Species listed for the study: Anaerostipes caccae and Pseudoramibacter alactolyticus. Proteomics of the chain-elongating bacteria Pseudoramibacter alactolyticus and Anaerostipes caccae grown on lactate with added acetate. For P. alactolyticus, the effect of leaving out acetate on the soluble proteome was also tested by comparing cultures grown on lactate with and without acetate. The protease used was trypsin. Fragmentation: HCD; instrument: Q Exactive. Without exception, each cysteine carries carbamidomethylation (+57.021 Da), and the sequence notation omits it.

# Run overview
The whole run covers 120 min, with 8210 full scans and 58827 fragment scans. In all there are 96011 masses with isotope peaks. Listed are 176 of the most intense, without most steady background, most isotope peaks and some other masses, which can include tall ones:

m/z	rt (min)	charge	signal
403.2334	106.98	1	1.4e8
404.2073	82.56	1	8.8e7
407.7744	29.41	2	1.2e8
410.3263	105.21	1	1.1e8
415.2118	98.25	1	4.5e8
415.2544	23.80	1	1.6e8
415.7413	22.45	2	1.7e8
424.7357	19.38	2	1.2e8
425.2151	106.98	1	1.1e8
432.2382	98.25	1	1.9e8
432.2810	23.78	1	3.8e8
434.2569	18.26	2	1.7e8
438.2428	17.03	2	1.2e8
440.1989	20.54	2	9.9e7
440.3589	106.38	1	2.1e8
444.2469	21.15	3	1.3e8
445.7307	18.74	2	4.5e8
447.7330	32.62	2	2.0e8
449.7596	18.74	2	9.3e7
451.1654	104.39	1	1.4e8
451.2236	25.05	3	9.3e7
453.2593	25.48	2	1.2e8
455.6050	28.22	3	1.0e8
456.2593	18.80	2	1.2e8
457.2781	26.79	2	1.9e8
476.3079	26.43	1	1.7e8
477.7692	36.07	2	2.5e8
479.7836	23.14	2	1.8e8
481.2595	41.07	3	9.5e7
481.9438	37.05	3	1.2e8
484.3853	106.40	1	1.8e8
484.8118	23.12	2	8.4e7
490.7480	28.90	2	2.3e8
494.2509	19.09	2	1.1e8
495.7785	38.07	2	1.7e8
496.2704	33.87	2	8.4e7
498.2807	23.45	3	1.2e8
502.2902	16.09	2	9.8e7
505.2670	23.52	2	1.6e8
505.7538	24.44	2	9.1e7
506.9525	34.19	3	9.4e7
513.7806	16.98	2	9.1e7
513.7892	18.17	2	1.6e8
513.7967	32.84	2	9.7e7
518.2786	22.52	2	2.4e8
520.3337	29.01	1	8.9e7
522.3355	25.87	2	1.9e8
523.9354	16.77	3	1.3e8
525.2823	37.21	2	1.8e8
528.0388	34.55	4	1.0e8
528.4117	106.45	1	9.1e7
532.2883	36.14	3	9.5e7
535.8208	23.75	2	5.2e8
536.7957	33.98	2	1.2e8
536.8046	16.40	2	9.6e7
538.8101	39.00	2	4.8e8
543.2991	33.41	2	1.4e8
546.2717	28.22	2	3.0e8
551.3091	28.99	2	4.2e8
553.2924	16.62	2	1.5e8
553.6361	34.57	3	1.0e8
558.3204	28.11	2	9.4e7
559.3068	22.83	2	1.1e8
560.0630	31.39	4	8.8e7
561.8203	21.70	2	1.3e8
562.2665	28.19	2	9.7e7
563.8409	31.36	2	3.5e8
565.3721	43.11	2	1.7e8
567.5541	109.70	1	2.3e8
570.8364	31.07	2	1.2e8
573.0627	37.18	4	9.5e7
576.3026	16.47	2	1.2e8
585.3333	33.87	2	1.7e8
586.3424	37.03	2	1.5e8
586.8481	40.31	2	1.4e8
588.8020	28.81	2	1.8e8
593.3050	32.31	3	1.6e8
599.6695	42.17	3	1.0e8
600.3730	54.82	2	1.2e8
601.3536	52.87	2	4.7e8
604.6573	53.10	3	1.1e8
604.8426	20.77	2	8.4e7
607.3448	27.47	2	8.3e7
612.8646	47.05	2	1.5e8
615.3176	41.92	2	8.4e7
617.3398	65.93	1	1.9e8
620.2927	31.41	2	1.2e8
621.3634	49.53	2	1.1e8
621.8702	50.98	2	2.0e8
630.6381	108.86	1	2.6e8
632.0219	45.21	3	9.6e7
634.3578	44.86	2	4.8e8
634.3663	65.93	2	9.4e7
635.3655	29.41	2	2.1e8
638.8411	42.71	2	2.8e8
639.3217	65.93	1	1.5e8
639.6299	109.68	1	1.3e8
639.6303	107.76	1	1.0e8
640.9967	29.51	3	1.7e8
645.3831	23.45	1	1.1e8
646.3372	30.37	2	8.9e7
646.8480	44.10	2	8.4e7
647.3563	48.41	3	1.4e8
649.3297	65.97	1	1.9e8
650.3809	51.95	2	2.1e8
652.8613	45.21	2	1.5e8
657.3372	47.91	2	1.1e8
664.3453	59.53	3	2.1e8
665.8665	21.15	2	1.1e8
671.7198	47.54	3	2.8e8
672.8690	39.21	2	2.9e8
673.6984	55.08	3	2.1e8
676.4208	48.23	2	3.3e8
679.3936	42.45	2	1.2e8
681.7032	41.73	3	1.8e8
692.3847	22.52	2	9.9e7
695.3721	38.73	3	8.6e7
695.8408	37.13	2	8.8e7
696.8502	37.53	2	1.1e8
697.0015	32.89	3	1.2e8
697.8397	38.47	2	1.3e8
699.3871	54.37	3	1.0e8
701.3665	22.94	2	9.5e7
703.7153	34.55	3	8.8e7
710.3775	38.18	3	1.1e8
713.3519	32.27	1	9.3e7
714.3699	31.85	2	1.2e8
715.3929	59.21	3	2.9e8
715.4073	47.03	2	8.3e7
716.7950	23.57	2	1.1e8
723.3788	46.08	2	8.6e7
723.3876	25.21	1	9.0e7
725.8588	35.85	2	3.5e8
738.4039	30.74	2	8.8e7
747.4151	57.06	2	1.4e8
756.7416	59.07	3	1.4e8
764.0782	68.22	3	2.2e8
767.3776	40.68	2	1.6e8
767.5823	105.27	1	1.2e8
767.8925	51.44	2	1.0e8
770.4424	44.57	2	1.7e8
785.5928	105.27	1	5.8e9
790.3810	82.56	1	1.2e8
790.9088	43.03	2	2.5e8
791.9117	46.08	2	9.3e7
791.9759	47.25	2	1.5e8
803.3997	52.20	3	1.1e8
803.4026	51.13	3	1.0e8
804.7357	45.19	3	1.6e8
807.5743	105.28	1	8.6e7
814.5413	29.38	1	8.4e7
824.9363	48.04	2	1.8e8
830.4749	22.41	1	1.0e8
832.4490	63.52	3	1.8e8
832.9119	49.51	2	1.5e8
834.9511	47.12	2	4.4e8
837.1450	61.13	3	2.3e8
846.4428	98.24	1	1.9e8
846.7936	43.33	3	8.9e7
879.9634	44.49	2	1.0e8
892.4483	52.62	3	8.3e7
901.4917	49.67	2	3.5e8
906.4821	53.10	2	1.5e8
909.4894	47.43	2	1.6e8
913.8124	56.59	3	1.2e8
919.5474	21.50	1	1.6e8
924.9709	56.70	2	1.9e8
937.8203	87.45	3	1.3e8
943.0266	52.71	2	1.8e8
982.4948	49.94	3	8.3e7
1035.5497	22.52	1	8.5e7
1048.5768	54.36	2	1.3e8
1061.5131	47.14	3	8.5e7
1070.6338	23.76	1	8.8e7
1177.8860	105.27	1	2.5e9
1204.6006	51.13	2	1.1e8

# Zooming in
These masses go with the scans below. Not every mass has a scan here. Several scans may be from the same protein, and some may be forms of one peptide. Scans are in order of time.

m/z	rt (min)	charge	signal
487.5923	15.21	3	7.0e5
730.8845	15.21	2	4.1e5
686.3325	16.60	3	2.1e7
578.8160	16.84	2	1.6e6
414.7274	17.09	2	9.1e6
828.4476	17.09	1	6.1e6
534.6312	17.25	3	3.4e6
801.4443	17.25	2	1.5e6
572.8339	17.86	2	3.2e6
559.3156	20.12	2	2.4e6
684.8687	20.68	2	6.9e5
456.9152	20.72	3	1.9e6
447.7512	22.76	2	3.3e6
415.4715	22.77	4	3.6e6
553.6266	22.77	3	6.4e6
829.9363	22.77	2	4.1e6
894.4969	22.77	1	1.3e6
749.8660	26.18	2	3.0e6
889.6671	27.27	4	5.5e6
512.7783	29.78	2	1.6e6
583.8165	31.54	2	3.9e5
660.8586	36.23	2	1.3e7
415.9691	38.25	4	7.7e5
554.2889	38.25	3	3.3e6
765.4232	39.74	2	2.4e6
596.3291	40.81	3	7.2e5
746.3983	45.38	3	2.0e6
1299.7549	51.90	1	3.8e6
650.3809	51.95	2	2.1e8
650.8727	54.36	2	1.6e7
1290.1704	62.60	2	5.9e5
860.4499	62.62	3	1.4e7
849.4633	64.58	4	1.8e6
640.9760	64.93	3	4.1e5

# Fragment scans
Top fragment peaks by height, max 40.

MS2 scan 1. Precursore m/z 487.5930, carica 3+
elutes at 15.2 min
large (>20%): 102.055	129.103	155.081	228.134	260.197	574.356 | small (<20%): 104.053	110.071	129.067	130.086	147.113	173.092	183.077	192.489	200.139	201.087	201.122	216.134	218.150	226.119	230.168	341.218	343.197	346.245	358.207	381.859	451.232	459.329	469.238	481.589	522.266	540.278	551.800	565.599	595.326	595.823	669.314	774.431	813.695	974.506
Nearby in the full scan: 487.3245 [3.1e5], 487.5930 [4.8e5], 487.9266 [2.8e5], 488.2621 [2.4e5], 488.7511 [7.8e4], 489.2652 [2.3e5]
Ion assignments: y1 = 147.113, y2 = 218.150, y3 = 346.245, y4 = 459.329, y4++ = 230.168, y5 = 574.356, y7 = 774.431, y9 = 974.506, y10++ = 551.800, y11++ = 595.326, b2 = 201.087, y1-H2O = 129.103, y1-NH3 = 130.086, y2-H2O = 200.139, y2-NH3 = 201.122, y6-H2O++ = 343.197, b2-H2O = 183.077, b5-H2O = 469.238, b6-H2O = 540.278, b7-H2O = 669.314, a1 = 102.055, a2 = 173.092, prec-H2O+++ = 481.589, internal SK = 216.134, internal AASK = 358.207
Proposed peptides:
- EAASKAEAEDIKAK [0.99]

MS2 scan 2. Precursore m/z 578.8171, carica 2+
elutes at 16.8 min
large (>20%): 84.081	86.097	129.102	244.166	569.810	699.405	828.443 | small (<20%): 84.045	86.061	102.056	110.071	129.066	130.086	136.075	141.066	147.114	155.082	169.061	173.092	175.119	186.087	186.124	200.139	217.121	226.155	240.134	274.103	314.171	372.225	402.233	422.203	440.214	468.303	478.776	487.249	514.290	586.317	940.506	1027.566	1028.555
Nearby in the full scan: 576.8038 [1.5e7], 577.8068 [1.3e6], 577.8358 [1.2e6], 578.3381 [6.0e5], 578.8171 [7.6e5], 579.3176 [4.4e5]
Ion assignments: y1 = 147.114, y2 = 244.166, y4 = 372.225, y5 = 487.249, y6 = 586.317, y7 = 699.405, y8 = 828.443, y9++ = 478.776, y10 = 1027.566, y10++ = 514.290, y1-H2O = 129.102, y1-NH3 = 130.086, y2-H2O = 226.155, b4-H2O = 440.214, a1 = 102.056, a2 = 173.092, prec-H2O++ = 569.810, internal GA = 129.066, internal AK = 200.139, immonium E-H2O = 84.045, immonium K-NH3 = 84.081, immonium L/I = 86.097
Proposed peptides:
- EAKELVDGAPK [0.99]

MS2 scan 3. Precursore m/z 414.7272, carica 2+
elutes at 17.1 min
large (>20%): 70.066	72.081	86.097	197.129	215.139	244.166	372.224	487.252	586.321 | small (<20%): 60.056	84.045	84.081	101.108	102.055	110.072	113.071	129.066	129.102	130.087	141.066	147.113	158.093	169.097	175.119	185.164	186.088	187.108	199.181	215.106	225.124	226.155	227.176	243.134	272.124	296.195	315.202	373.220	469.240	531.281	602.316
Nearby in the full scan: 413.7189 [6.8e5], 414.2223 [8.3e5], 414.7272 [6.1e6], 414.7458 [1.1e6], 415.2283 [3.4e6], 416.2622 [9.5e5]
Against scan 2, this peptide measures about 328.18 Da lighter. Shared peaks include scan 2's y1, y2, y4, y5 and y6.
Ion assignments: y1 = 147.113, y2 = 244.166, y3 = 315.202, y4 = 372.224, y5 = 487.252, y6 = 586.321, b2 = 243.134, y1-H2O = 129.102, y1-NH3 = 130.087, y2-H2O = 226.155, y5-H2O = 469.240, b2-H2O = 225.124, a1 = 102.055, a2 = 215.139, internal GA = 129.066, internal AP = 169.097, internal VDG = 272.124, immonium P = 70.066, immonium V = 72.081, immonium E-H2O = 84.045, immonium K-NH3 = 84.081, immonium L/I = 86.097, immonium K = 101.108
Proposed peptides:
- ELVDGAPK [0.99]

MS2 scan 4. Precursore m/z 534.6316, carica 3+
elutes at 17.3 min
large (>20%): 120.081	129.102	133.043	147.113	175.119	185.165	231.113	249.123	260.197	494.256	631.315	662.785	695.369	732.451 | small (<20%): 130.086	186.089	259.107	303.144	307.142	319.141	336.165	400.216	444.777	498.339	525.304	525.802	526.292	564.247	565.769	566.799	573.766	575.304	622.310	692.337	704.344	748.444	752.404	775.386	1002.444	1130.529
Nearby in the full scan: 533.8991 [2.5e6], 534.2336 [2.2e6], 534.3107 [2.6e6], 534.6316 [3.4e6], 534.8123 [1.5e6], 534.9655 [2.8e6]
Ion assignments: y1 = 147.113, y2 = 260.197, y5 = 575.304, y6 = 704.344, y7 = 775.386, y11++ = 566.799, y12++ = 631.315, y13++ = 695.369, y1-H2O = 129.102, y1-NH3 = 130.086, y12-H2O++ = 622.310, a2 = 185.165, internal KEAA = 400.216
Proposed peptides:
- VIKEAASKAEAEDIK [0.99]

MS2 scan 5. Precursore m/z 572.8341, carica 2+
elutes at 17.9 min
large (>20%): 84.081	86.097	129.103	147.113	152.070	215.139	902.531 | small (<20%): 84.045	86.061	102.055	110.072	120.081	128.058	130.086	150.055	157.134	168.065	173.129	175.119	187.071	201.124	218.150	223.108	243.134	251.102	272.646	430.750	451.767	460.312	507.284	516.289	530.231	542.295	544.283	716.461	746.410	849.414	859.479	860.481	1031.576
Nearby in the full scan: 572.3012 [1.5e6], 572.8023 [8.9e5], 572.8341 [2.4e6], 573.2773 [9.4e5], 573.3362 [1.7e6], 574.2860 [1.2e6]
Ion assignments: y1 = 147.113, y4 = 460.312, y7 = 716.461, y9 = 902.531, y9++ = 451.767, y10 = 1031.576, y10++ = 516.289, b2 = 243.134, y1-H2O = 129.103, y1-NH3 = 130.086, y10-H2O++ = 507.284, a2 = 215.139, internal VT-CO = 173.129, internal EG = 187.071, internal VT = 201.124, immonium E-H2O = 84.045, immonium K-NH3 = 84.081, immonium L/I = 86.097, immonium E = 102.055
Proposed peptides:
- LEGEGAKVTLK [0.99]

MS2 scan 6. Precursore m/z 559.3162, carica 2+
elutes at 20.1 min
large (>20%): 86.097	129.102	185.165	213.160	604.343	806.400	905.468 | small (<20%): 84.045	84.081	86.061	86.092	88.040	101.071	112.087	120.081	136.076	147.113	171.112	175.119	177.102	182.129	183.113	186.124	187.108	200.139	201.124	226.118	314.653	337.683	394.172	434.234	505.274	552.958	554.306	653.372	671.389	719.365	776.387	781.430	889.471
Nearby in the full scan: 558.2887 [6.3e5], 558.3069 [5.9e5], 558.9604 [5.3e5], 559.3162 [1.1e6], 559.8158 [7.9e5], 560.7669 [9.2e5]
Ion assignments: y1 = 175.119, y4 = 434.234, y5 = 505.274, y6 = 604.343, y7 = 719.365, y8 = 806.400, y9 = 905.468, b2 = 213.160, a2 = 185.165, internal VA = 171.112, internal VS = 187.108, immonium L/I = 86.097, immonium D = 88.040, immonium R-NH3 = 112.087
Proposed peptides:
- VIVSDVAGTTR [0.99]

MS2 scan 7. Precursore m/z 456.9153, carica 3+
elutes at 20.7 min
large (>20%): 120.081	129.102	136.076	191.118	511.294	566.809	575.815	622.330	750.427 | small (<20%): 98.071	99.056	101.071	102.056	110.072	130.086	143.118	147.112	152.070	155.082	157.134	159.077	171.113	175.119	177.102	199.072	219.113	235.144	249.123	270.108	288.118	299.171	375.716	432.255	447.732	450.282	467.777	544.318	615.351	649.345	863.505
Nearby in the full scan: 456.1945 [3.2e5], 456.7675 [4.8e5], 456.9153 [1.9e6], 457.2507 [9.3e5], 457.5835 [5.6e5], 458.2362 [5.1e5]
Ion assignments: y1 = 175.119, y3 = 450.282, y5 = 622.330, y6 = 750.427, y6++ = 375.716, y7 = 863.505, y7++ = 432.255, y8++ = 467.777, y9++ = 511.294, y10++ = 575.815, y11++ = 649.345, b2 = 219.113, y10-H2O++ = 566.809, a2 = 191.118, internal SA = 159.077, internal ESA-H2O = 270.108, internal ESA = 288.118, immonium E = 102.056, immonium F = 120.081
Proposed peptides:
- AFESAIKGDKFR [0.99]

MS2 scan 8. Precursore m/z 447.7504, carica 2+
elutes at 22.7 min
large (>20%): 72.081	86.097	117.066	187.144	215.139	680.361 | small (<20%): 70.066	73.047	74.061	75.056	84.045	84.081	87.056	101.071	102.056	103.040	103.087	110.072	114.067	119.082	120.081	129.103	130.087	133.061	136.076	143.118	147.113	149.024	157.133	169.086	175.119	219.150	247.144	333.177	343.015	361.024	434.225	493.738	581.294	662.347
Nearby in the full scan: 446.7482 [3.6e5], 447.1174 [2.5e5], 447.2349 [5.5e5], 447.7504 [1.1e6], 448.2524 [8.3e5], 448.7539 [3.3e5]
Ion assignments: y1 = 147.113, y3 = 333.177, y4 = 434.225, y5 = 581.294, y6 = 680.361, b2 = 215.139, y1-H2O = 129.103, y1-NH3 = 130.087, y6-H2O = 662.347, a1 = 74.061, a2 = 187.144, internal VF-CO = 219.150, internal VF = 247.144, immonium V = 72.081, immonium E-H2O = 84.045, immonium K-NH3 = 84.081, immonium L/I = 86.097, immonium E = 102.056, immonium F = 120.081
Proposed peptides:
- TLVFTGEK [0.99]

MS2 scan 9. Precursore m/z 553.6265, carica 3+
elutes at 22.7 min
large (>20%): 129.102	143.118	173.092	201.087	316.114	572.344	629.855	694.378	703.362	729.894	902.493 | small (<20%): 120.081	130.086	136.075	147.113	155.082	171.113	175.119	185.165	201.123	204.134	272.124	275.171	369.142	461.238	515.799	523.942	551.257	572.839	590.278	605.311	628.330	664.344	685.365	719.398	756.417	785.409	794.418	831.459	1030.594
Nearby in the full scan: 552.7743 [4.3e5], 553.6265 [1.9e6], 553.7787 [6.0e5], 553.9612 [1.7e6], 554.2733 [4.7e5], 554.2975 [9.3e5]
Ion assignments: y1 = 147.113, y3 = 275.171, y5 = 461.238, y6 = 590.278, y7 = 703.362, y8 = 831.459, y9 = 902.493, y10 = 1030.594, y10++ = 515.799, y11++ = 572.344, y12++ = 629.855, y13++ = 694.378, y14++ = 729.894, y15++ = 794.418, b2 = 201.087, b3 = 272.124, b12++ = 628.330, y1-H2O = 129.102, y1-NH3 = 130.086, y2-NH3 = 201.123, y15-H2O++ = 785.409, a2 = 173.092, internal AED = 316.114
Proposed peptides:
- AEAEDIKAKLEGEGAK [0.99]

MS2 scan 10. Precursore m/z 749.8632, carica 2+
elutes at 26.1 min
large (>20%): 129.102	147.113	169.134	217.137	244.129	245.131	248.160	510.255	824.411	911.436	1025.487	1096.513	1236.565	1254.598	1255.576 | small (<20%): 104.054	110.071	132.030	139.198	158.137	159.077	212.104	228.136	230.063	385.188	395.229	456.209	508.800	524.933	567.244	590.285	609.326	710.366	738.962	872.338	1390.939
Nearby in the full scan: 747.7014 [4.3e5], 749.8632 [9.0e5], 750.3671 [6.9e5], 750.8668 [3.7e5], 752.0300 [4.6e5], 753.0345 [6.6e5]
Ion assignments: y1 = 147.113, y2 = 248.160, y3 = 395.229, y4 = 510.255, y5 = 609.326, y6 = 710.366, y7 = 824.411, y8 = 911.436, y9 = 1025.487, y10 = 1096.513, y12 = 1254.598, b2 = 245.131, y1-H2O = 129.102, y11-H2O++ = 590.285, y12-H2O = 1236.565, b4-H2O = 385.188, a2 = 217.137, internal GT = 159.077, immonium M = 104.054
Proposed peptides:
- LMGTANSNTVDFTK [0.99]

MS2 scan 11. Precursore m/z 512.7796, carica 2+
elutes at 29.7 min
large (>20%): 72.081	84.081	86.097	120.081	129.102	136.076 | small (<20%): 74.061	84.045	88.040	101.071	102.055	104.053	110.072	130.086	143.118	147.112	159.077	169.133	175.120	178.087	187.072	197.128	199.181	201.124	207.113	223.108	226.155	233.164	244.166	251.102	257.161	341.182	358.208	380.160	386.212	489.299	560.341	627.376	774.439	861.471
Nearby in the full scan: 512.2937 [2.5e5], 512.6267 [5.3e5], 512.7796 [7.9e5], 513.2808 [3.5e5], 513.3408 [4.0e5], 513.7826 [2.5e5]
Ion assignments: y1 = 147.112, y2 = 244.166, y3 = 358.208, y6 = 627.376, y7 = 774.439, y8 = 861.471, b2 = 251.102, y1-H2O = 129.102, y1-NH3 = 130.086, y2-H2O = 226.155, y3-NH3 = 341.182, b3-H2O = 380.160, a2 = 223.108, immonium V = 72.081, immonium K-NH3 = 84.081, immonium L/I = 86.097, immonium F = 120.081, immonium Y = 136.076
Proposed peptides:
- YSFIGVNPK [0.90]

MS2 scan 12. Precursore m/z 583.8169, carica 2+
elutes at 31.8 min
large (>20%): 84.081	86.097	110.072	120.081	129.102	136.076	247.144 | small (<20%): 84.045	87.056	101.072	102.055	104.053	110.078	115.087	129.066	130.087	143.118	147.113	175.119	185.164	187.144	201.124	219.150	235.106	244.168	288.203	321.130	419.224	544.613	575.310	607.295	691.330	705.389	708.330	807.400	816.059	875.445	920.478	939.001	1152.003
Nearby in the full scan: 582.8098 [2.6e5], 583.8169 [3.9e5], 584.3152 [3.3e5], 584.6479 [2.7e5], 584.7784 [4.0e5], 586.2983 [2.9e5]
Ion assignments: y1 = 147.113, y5 = 419.224, y7 = 607.295, y8 = 708.330, y9 = 807.400, y10 = 920.478, b2 = 247.144, y1-H2O = 129.102, y1-NH3 = 130.087, a2 = 219.150, prec-NH3++ = 575.310, internal GA-CO = 101.072, internal GA = 129.066, internal VT = 201.124, immonium K-NH3 = 84.081, immonium L/I = 86.097, immonium M = 104.053, immonium F = 120.081
Proposed peptides:
- FVIVTGMSGAGK [0.99]

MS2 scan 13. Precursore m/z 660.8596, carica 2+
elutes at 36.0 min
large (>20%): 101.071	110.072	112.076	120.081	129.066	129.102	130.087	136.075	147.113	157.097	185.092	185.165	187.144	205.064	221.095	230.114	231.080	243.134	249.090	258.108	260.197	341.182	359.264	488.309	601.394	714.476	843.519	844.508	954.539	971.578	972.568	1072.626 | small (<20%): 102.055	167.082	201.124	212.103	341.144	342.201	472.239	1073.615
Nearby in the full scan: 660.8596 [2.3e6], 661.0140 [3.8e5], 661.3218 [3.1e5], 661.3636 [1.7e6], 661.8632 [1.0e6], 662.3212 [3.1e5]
Ion assignments: y1 = 147.113, y2 = 260.197, y3 = 359.264, y4 = 488.309, y5 = 601.394, y6 = 714.476, y7 = 843.519, y8 = 971.578, y9 = 1072.626, b2 = 249.090, y1-H2O = 129.102, y1-NH3 = 130.087, b2-CH4SO = 185.092, b2-H2O = 231.080, a2 = 221.095, internal TQ-H2O = 212.103, internal TQ = 230.114, internal EI = 243.134, internal QE = 258.108, internal IEV = 342.201, internal TQEI = 472.239, immonium Q = 101.071, immonium E = 102.055
Proposed peptides:
- M(+15.99)TTQEIIEVIK [0.99]

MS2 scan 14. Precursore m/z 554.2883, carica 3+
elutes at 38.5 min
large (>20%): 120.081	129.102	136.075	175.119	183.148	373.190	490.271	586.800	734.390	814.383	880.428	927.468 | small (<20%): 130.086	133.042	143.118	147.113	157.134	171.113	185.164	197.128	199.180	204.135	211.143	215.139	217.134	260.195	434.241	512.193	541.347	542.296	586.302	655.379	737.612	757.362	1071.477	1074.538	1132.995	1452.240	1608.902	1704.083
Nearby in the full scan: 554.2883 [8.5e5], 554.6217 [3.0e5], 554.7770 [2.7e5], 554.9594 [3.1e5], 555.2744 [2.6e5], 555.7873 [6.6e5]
Ion assignments: y1 = 147.113, y2 = 204.135, y4 = 434.241, y7 = 757.362, y8 = 814.383, y9 = 927.468, y10 = 1074.538, y11++ = 586.302, b4 = 490.271, b6 = 734.390, y1-H2O = 129.102, y1-NH3 = 130.086, b2-NH3 = 211.143, immonium F = 120.081, y11++ 13C = 586.800
Proposed peptides:
- KVDFPFIGGHEMVGK [0.99]

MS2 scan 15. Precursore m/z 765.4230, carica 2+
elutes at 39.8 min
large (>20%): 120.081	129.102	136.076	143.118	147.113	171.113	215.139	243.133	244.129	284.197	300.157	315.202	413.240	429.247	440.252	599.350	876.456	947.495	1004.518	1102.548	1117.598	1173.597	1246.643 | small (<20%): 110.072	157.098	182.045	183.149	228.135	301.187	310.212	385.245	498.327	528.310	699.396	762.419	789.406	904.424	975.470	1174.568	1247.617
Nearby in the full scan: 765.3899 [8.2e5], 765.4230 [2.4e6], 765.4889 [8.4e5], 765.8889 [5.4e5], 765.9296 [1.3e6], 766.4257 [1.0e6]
Ion assignments: y1 = 147.113, y3 = 315.202, y4 = 429.247, y5 = 528.310, y6 = 599.350, y7 = 762.419, y8 = 876.456, y9 = 947.495, y10 = 1004.518, y11 = 1117.598, y12 = 1246.643, b2 = 171.113, b3 = 284.197, b4 = 413.240, y1-H2O = 129.102, a2 = 143.118, a4 = 385.245, internal LE-CO = 215.139, internal LE = 243.133, internal GLE = 300.157, immonium Y = 136.076
Proposed peptides:
- LGLELGANYAVNPAK [0.99]

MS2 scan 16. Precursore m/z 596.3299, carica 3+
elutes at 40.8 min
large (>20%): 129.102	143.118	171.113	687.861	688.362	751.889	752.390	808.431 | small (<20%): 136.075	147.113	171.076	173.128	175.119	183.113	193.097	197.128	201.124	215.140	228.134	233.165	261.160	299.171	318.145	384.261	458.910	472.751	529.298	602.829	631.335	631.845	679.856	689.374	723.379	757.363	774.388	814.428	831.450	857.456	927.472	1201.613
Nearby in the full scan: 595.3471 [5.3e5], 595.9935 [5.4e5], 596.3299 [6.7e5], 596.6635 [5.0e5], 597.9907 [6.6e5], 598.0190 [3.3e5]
Ion assignments: y1 = 147.113, y11++ = 602.829, y12++ = 631.335, y13++ = 687.861, y14++ = 752.390, b2 = 171.113, y1-H2O = 129.102, a2 = 143.118, immonium Y = 136.075, y13++ 13C = 688.362
Proposed peptides:
- LGLELGANYAVNPAKEK [0.85]

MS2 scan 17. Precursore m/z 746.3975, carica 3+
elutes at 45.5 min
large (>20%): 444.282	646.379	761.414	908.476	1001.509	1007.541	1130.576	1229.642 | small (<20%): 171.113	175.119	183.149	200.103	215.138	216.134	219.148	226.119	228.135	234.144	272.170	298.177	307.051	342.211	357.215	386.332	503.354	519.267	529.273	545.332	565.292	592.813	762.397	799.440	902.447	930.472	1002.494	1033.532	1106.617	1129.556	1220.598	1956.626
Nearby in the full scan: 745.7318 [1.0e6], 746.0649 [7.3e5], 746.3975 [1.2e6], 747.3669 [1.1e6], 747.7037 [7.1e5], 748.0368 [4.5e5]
Ion assignments: y2 = 234.144, y4 = 444.282, y5 = 545.332, y6 = 646.379, y7 = 761.414, y8 = 908.476, y9 = 1007.541, y10 = 1106.617, b3 = 357.215, b8 = 799.440, b9 = 930.472, b10 = 1001.509, b11 = 1129.556, b11++ = 565.292, y2-H2O = 216.134, internal AQ = 200.103, internal IT = 215.138, internal QV = 228.135, internal PIS = 298.177
Proposed peptides:
- VKEITGGNMAQVVFDTTPISK picked at isotope +2 [0.99]

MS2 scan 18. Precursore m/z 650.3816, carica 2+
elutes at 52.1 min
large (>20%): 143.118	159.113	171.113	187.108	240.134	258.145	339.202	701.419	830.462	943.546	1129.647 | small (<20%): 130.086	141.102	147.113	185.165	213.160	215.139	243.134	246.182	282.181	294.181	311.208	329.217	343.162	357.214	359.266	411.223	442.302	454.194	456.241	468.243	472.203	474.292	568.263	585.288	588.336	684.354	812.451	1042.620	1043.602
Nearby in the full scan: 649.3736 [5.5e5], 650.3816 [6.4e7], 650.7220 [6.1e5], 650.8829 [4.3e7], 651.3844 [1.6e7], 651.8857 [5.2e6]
Ion assignments: y1 = 147.113, y2 = 246.182, y3 = 359.266, y4 = 474.292, y5 = 588.336, y6 = 701.419, y7 = 830.462, y8 = 943.546, y9 = 1042.620, y10 = 1129.647, b2 = 171.113, b3 = 258.145, b4 = 357.214, y1-NH3 = 130.086, y7-H2O = 812.451, b3-H2O = 240.134, b4-H2O = 339.202, a2 = 143.118, a4 = 329.217, internal SV-CO = 159.113, internal VL-CO = 185.165, internal SV = 187.108, internal VL = 213.160, internal LE-CO = 215.139, internal LE = 243.134, internal LND = 343.162, internal ELND = 472.203
Proposed peptides:
- GLSVLELNDLVK [0.99]

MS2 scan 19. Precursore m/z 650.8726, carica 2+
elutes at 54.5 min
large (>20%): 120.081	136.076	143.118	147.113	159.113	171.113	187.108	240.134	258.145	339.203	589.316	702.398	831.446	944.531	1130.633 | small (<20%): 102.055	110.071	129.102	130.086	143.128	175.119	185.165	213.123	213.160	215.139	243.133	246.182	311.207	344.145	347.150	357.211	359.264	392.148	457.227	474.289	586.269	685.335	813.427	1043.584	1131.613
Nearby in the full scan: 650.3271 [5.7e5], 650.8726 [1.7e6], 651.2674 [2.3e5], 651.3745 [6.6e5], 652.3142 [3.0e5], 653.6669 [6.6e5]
Relative to scan 18, this peptide measures about 0.98 Da heavier. Recurring here: that scan's b2, b3, b4, y1, y2, y3 and y4. Moved by the same mass: scan 18's y5 to 589.316, y6 to 702.398, y7 to 831.446, y8 to 944.531, y9 to 1043.584.
Ion assignments: y1 = 147.113, y2 = 246.182, y3 = 359.264, y4 = 474.289, y5 = 589.316, y6 = 702.398, y7 = 831.446, y8 = 944.531, y9 = 1043.584, y10 = 1130.633, b2 = 171.113, b3 = 258.145, b4 = 357.211, y1-H2O = 129.102, y1-NH3 = 130.086, y7-H2O = 813.427, b3-H2O = 240.134, b4-H2O = 339.203, a2 = 143.118, internal SV-CO = 159.113, internal VL-CO = 185.165, internal SV = 187.108, internal VL = 213.160, internal LE-CO = 215.139, internal LE = 243.133, internal LN(+0.98)D = 344.145, internal LN(+0.98)DL = 457.227, immonium E = 102.055
Proposed peptides:
- GLSVLELN(+0.98)DLVK [0.99]

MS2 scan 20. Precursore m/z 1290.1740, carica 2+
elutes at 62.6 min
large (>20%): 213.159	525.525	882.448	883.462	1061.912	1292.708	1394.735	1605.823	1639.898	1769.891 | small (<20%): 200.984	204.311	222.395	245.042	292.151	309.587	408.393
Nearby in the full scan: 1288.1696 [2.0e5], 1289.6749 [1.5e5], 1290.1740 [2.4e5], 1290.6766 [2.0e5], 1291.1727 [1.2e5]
Ion assignments: y7 = 882.448, y11 = 1292.708, y14 = 1605.823, b2 = 213.159
Proposed peptides:
- LVLYSSFYPDTPISISPDWLHK picked at isotope +1 [0.60]

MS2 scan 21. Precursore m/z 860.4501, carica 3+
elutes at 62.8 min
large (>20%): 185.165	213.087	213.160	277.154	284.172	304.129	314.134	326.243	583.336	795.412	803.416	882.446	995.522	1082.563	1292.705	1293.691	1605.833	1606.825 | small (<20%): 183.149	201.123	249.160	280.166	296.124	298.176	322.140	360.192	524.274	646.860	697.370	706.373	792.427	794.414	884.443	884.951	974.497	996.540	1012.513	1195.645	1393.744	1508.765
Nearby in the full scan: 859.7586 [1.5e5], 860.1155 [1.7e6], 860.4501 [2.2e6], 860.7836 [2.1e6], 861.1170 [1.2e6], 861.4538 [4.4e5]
Ion assignments: y2 = 284.172, y4 = 583.336, y6 = 795.412, y7 = 882.446, y8 = 995.522, y9 = 1082.563, y10 = 1195.645, y11 = 1292.705, y11++ = 646.860, y12 = 1393.744, y12++ = 697.370, y13 = 1508.765, y14 = 1605.833, y14++ = 803.416, y15++ = 884.951, b2 = 213.160, b3 = 326.243, y14-H2O++ = 794.414, b7-H2O = 792.427, a2 = 185.165, internal IS = 201.123, internal PD = 213.087, internal LY-CO = 249.160, internal LY = 277.154, internal PIS-H2O = 280.166, internal PDT-H2O = 296.124, internal PIS = 298.176, internal SSF-H2O = 304.129, internal PDT = 314.134, internal SSF = 322.140, internal PDTPI = 524.274, y14 13C = 1606.825
Proposed peptides:
- LVLYSSFYPDTPISISPDWLHK picked at isotope +1 [0.99]

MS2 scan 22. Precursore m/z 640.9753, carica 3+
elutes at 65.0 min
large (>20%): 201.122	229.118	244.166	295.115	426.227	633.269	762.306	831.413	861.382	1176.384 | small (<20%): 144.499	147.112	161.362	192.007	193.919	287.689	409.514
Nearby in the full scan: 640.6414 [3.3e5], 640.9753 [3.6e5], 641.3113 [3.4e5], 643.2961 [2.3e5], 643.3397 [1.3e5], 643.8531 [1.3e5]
Ion assignments: y1 = 147.112, y2 = 244.166, y5 = 633.269, y6 = 762.306, y7 = 861.382, b8 = 831.413, internal DL-CO = 201.122, internal DL = 229.118
Proposed peptides:
- LGFGDLLDEVVENCDPK picked at isotope +1 [0.90]

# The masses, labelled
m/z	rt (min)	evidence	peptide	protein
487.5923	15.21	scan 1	EAASKAEAEDIKAK	rplL
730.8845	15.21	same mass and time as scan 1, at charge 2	EAASKAEAEDIKAK	rplL
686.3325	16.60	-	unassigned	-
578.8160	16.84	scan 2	EAKELVDGAPK	rplL
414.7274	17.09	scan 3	ELVDGAPK	rplL
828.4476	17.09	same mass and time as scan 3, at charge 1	ELVDGAPK	rplL
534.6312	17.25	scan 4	VIKEAASKAEAEDIK	rplL
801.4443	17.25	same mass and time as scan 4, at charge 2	VIKEAASKAEAEDIK	rplL
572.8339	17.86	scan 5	LEGEGAKVTLK	rplL
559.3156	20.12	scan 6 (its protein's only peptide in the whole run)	VIVSDVAGTTR	der (rests on one peptide)
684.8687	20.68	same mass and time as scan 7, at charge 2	AFESAIKGDKFR	Chlorophyll synthesis pathway protein BchC (B0MGF5)
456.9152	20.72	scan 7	AFESAIKGDKFR	Chlorophyll synthesis pathway protein BchC (B0MGF5)
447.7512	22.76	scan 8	TLVFTGEK	Chlorophyll synthesis pathway protein BchC (B0MGF5)
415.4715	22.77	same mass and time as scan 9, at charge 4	AEAEDIKAKLEGEGAK	rplL
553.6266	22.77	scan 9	AEAEDIKAKLEGEGAK	rplL
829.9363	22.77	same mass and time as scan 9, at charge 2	AEAEDIKAKLEGEGAK	rplL
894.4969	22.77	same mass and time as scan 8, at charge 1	TLVFTGEK	Chlorophyll synthesis pathway protein BchC (B0MGF5)
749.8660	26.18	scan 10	LMGTANSNTVDFTK	Chlorophyll synthesis pathway protein BchC (B0MGF5)
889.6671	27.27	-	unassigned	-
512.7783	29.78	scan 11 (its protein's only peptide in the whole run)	YSFIGVNPK	trpE (rests on one peptide)
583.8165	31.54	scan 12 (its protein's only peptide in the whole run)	FVIVTGMSGAGK	Uncharacterized protein (B0MAQ8) (rests on one peptide)
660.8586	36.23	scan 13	M(+15.99)TTQEIIEVIK	rplL
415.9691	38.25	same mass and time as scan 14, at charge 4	KVDFPFIGGHEMVGK	Chlorophyll synthesis pathway protein BchC (B0MGF5)
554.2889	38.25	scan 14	KVDFPFIGGHEMVGK	Chlorophyll synthesis pathway protein BchC (B0MGF5)
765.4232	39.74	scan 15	LGLELGANYAVNPAK	Chlorophyll synthesis pathway protein BchC (B0MGF5)
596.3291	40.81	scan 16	LGLELGANYAVNPAKEK	Chlorophyll synthesis pathway protein BchC (B0MGF5)
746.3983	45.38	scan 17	VKEITGGNMAQVVFDTTPISK picked at isotope +2	Chlorophyll synthesis pathway protein BchC (B0MGF5)
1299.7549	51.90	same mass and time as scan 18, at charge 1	GLSVLELNDLVK	rplL
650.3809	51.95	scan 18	GLSVLELNDLVK	rplL
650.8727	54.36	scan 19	GLSVLELN(+0.98)DLVK	rplL
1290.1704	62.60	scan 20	LVLYSSFYPDTPISISPDWLHK picked at isotope +1 (uncertain)	Chlorophyll synthesis pathway protein BchC (B0MGF5), if the peptide is right
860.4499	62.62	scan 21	LVLYSSFYPDTPISISPDWLHK picked at isotope +1	Chlorophyll synthesis pathway protein BchC (B0MGF5)
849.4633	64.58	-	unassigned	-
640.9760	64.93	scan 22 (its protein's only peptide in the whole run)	LGFGDLLDEVVENCDPK picked at isotope +1	der (rests on one peptide)

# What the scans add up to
- Scans 1, 2, 3, 4, 5, 9, 13, 18 and 19: 8 peptides of Large ribosomal subunit protein bL12 (rplL, B0MHE4, Anaerostipes caccae). These scans cover residues 1-23 and 84-122 of its 122 residues.
- Scans 6 and 22: 2 peptides of GTPase Der (der, B0MEB0, Anaerostipes caccae). These scans cover residues 152-168 and 203-213 of its 440 residues.
- Scans 7, 8, 10, 14, 15, 16, 17 and 21: 8 peptides of Chlorophyll synthesis pathway protein BchC (ANACAC_02666, B0MGF5, Anaerostipes caccae). These scans cover residues 7-14, 53-67, 209-225, 230-250, 265-286, 291-304 and 332-343 of its 348 residues. Scan 20 may belong here too.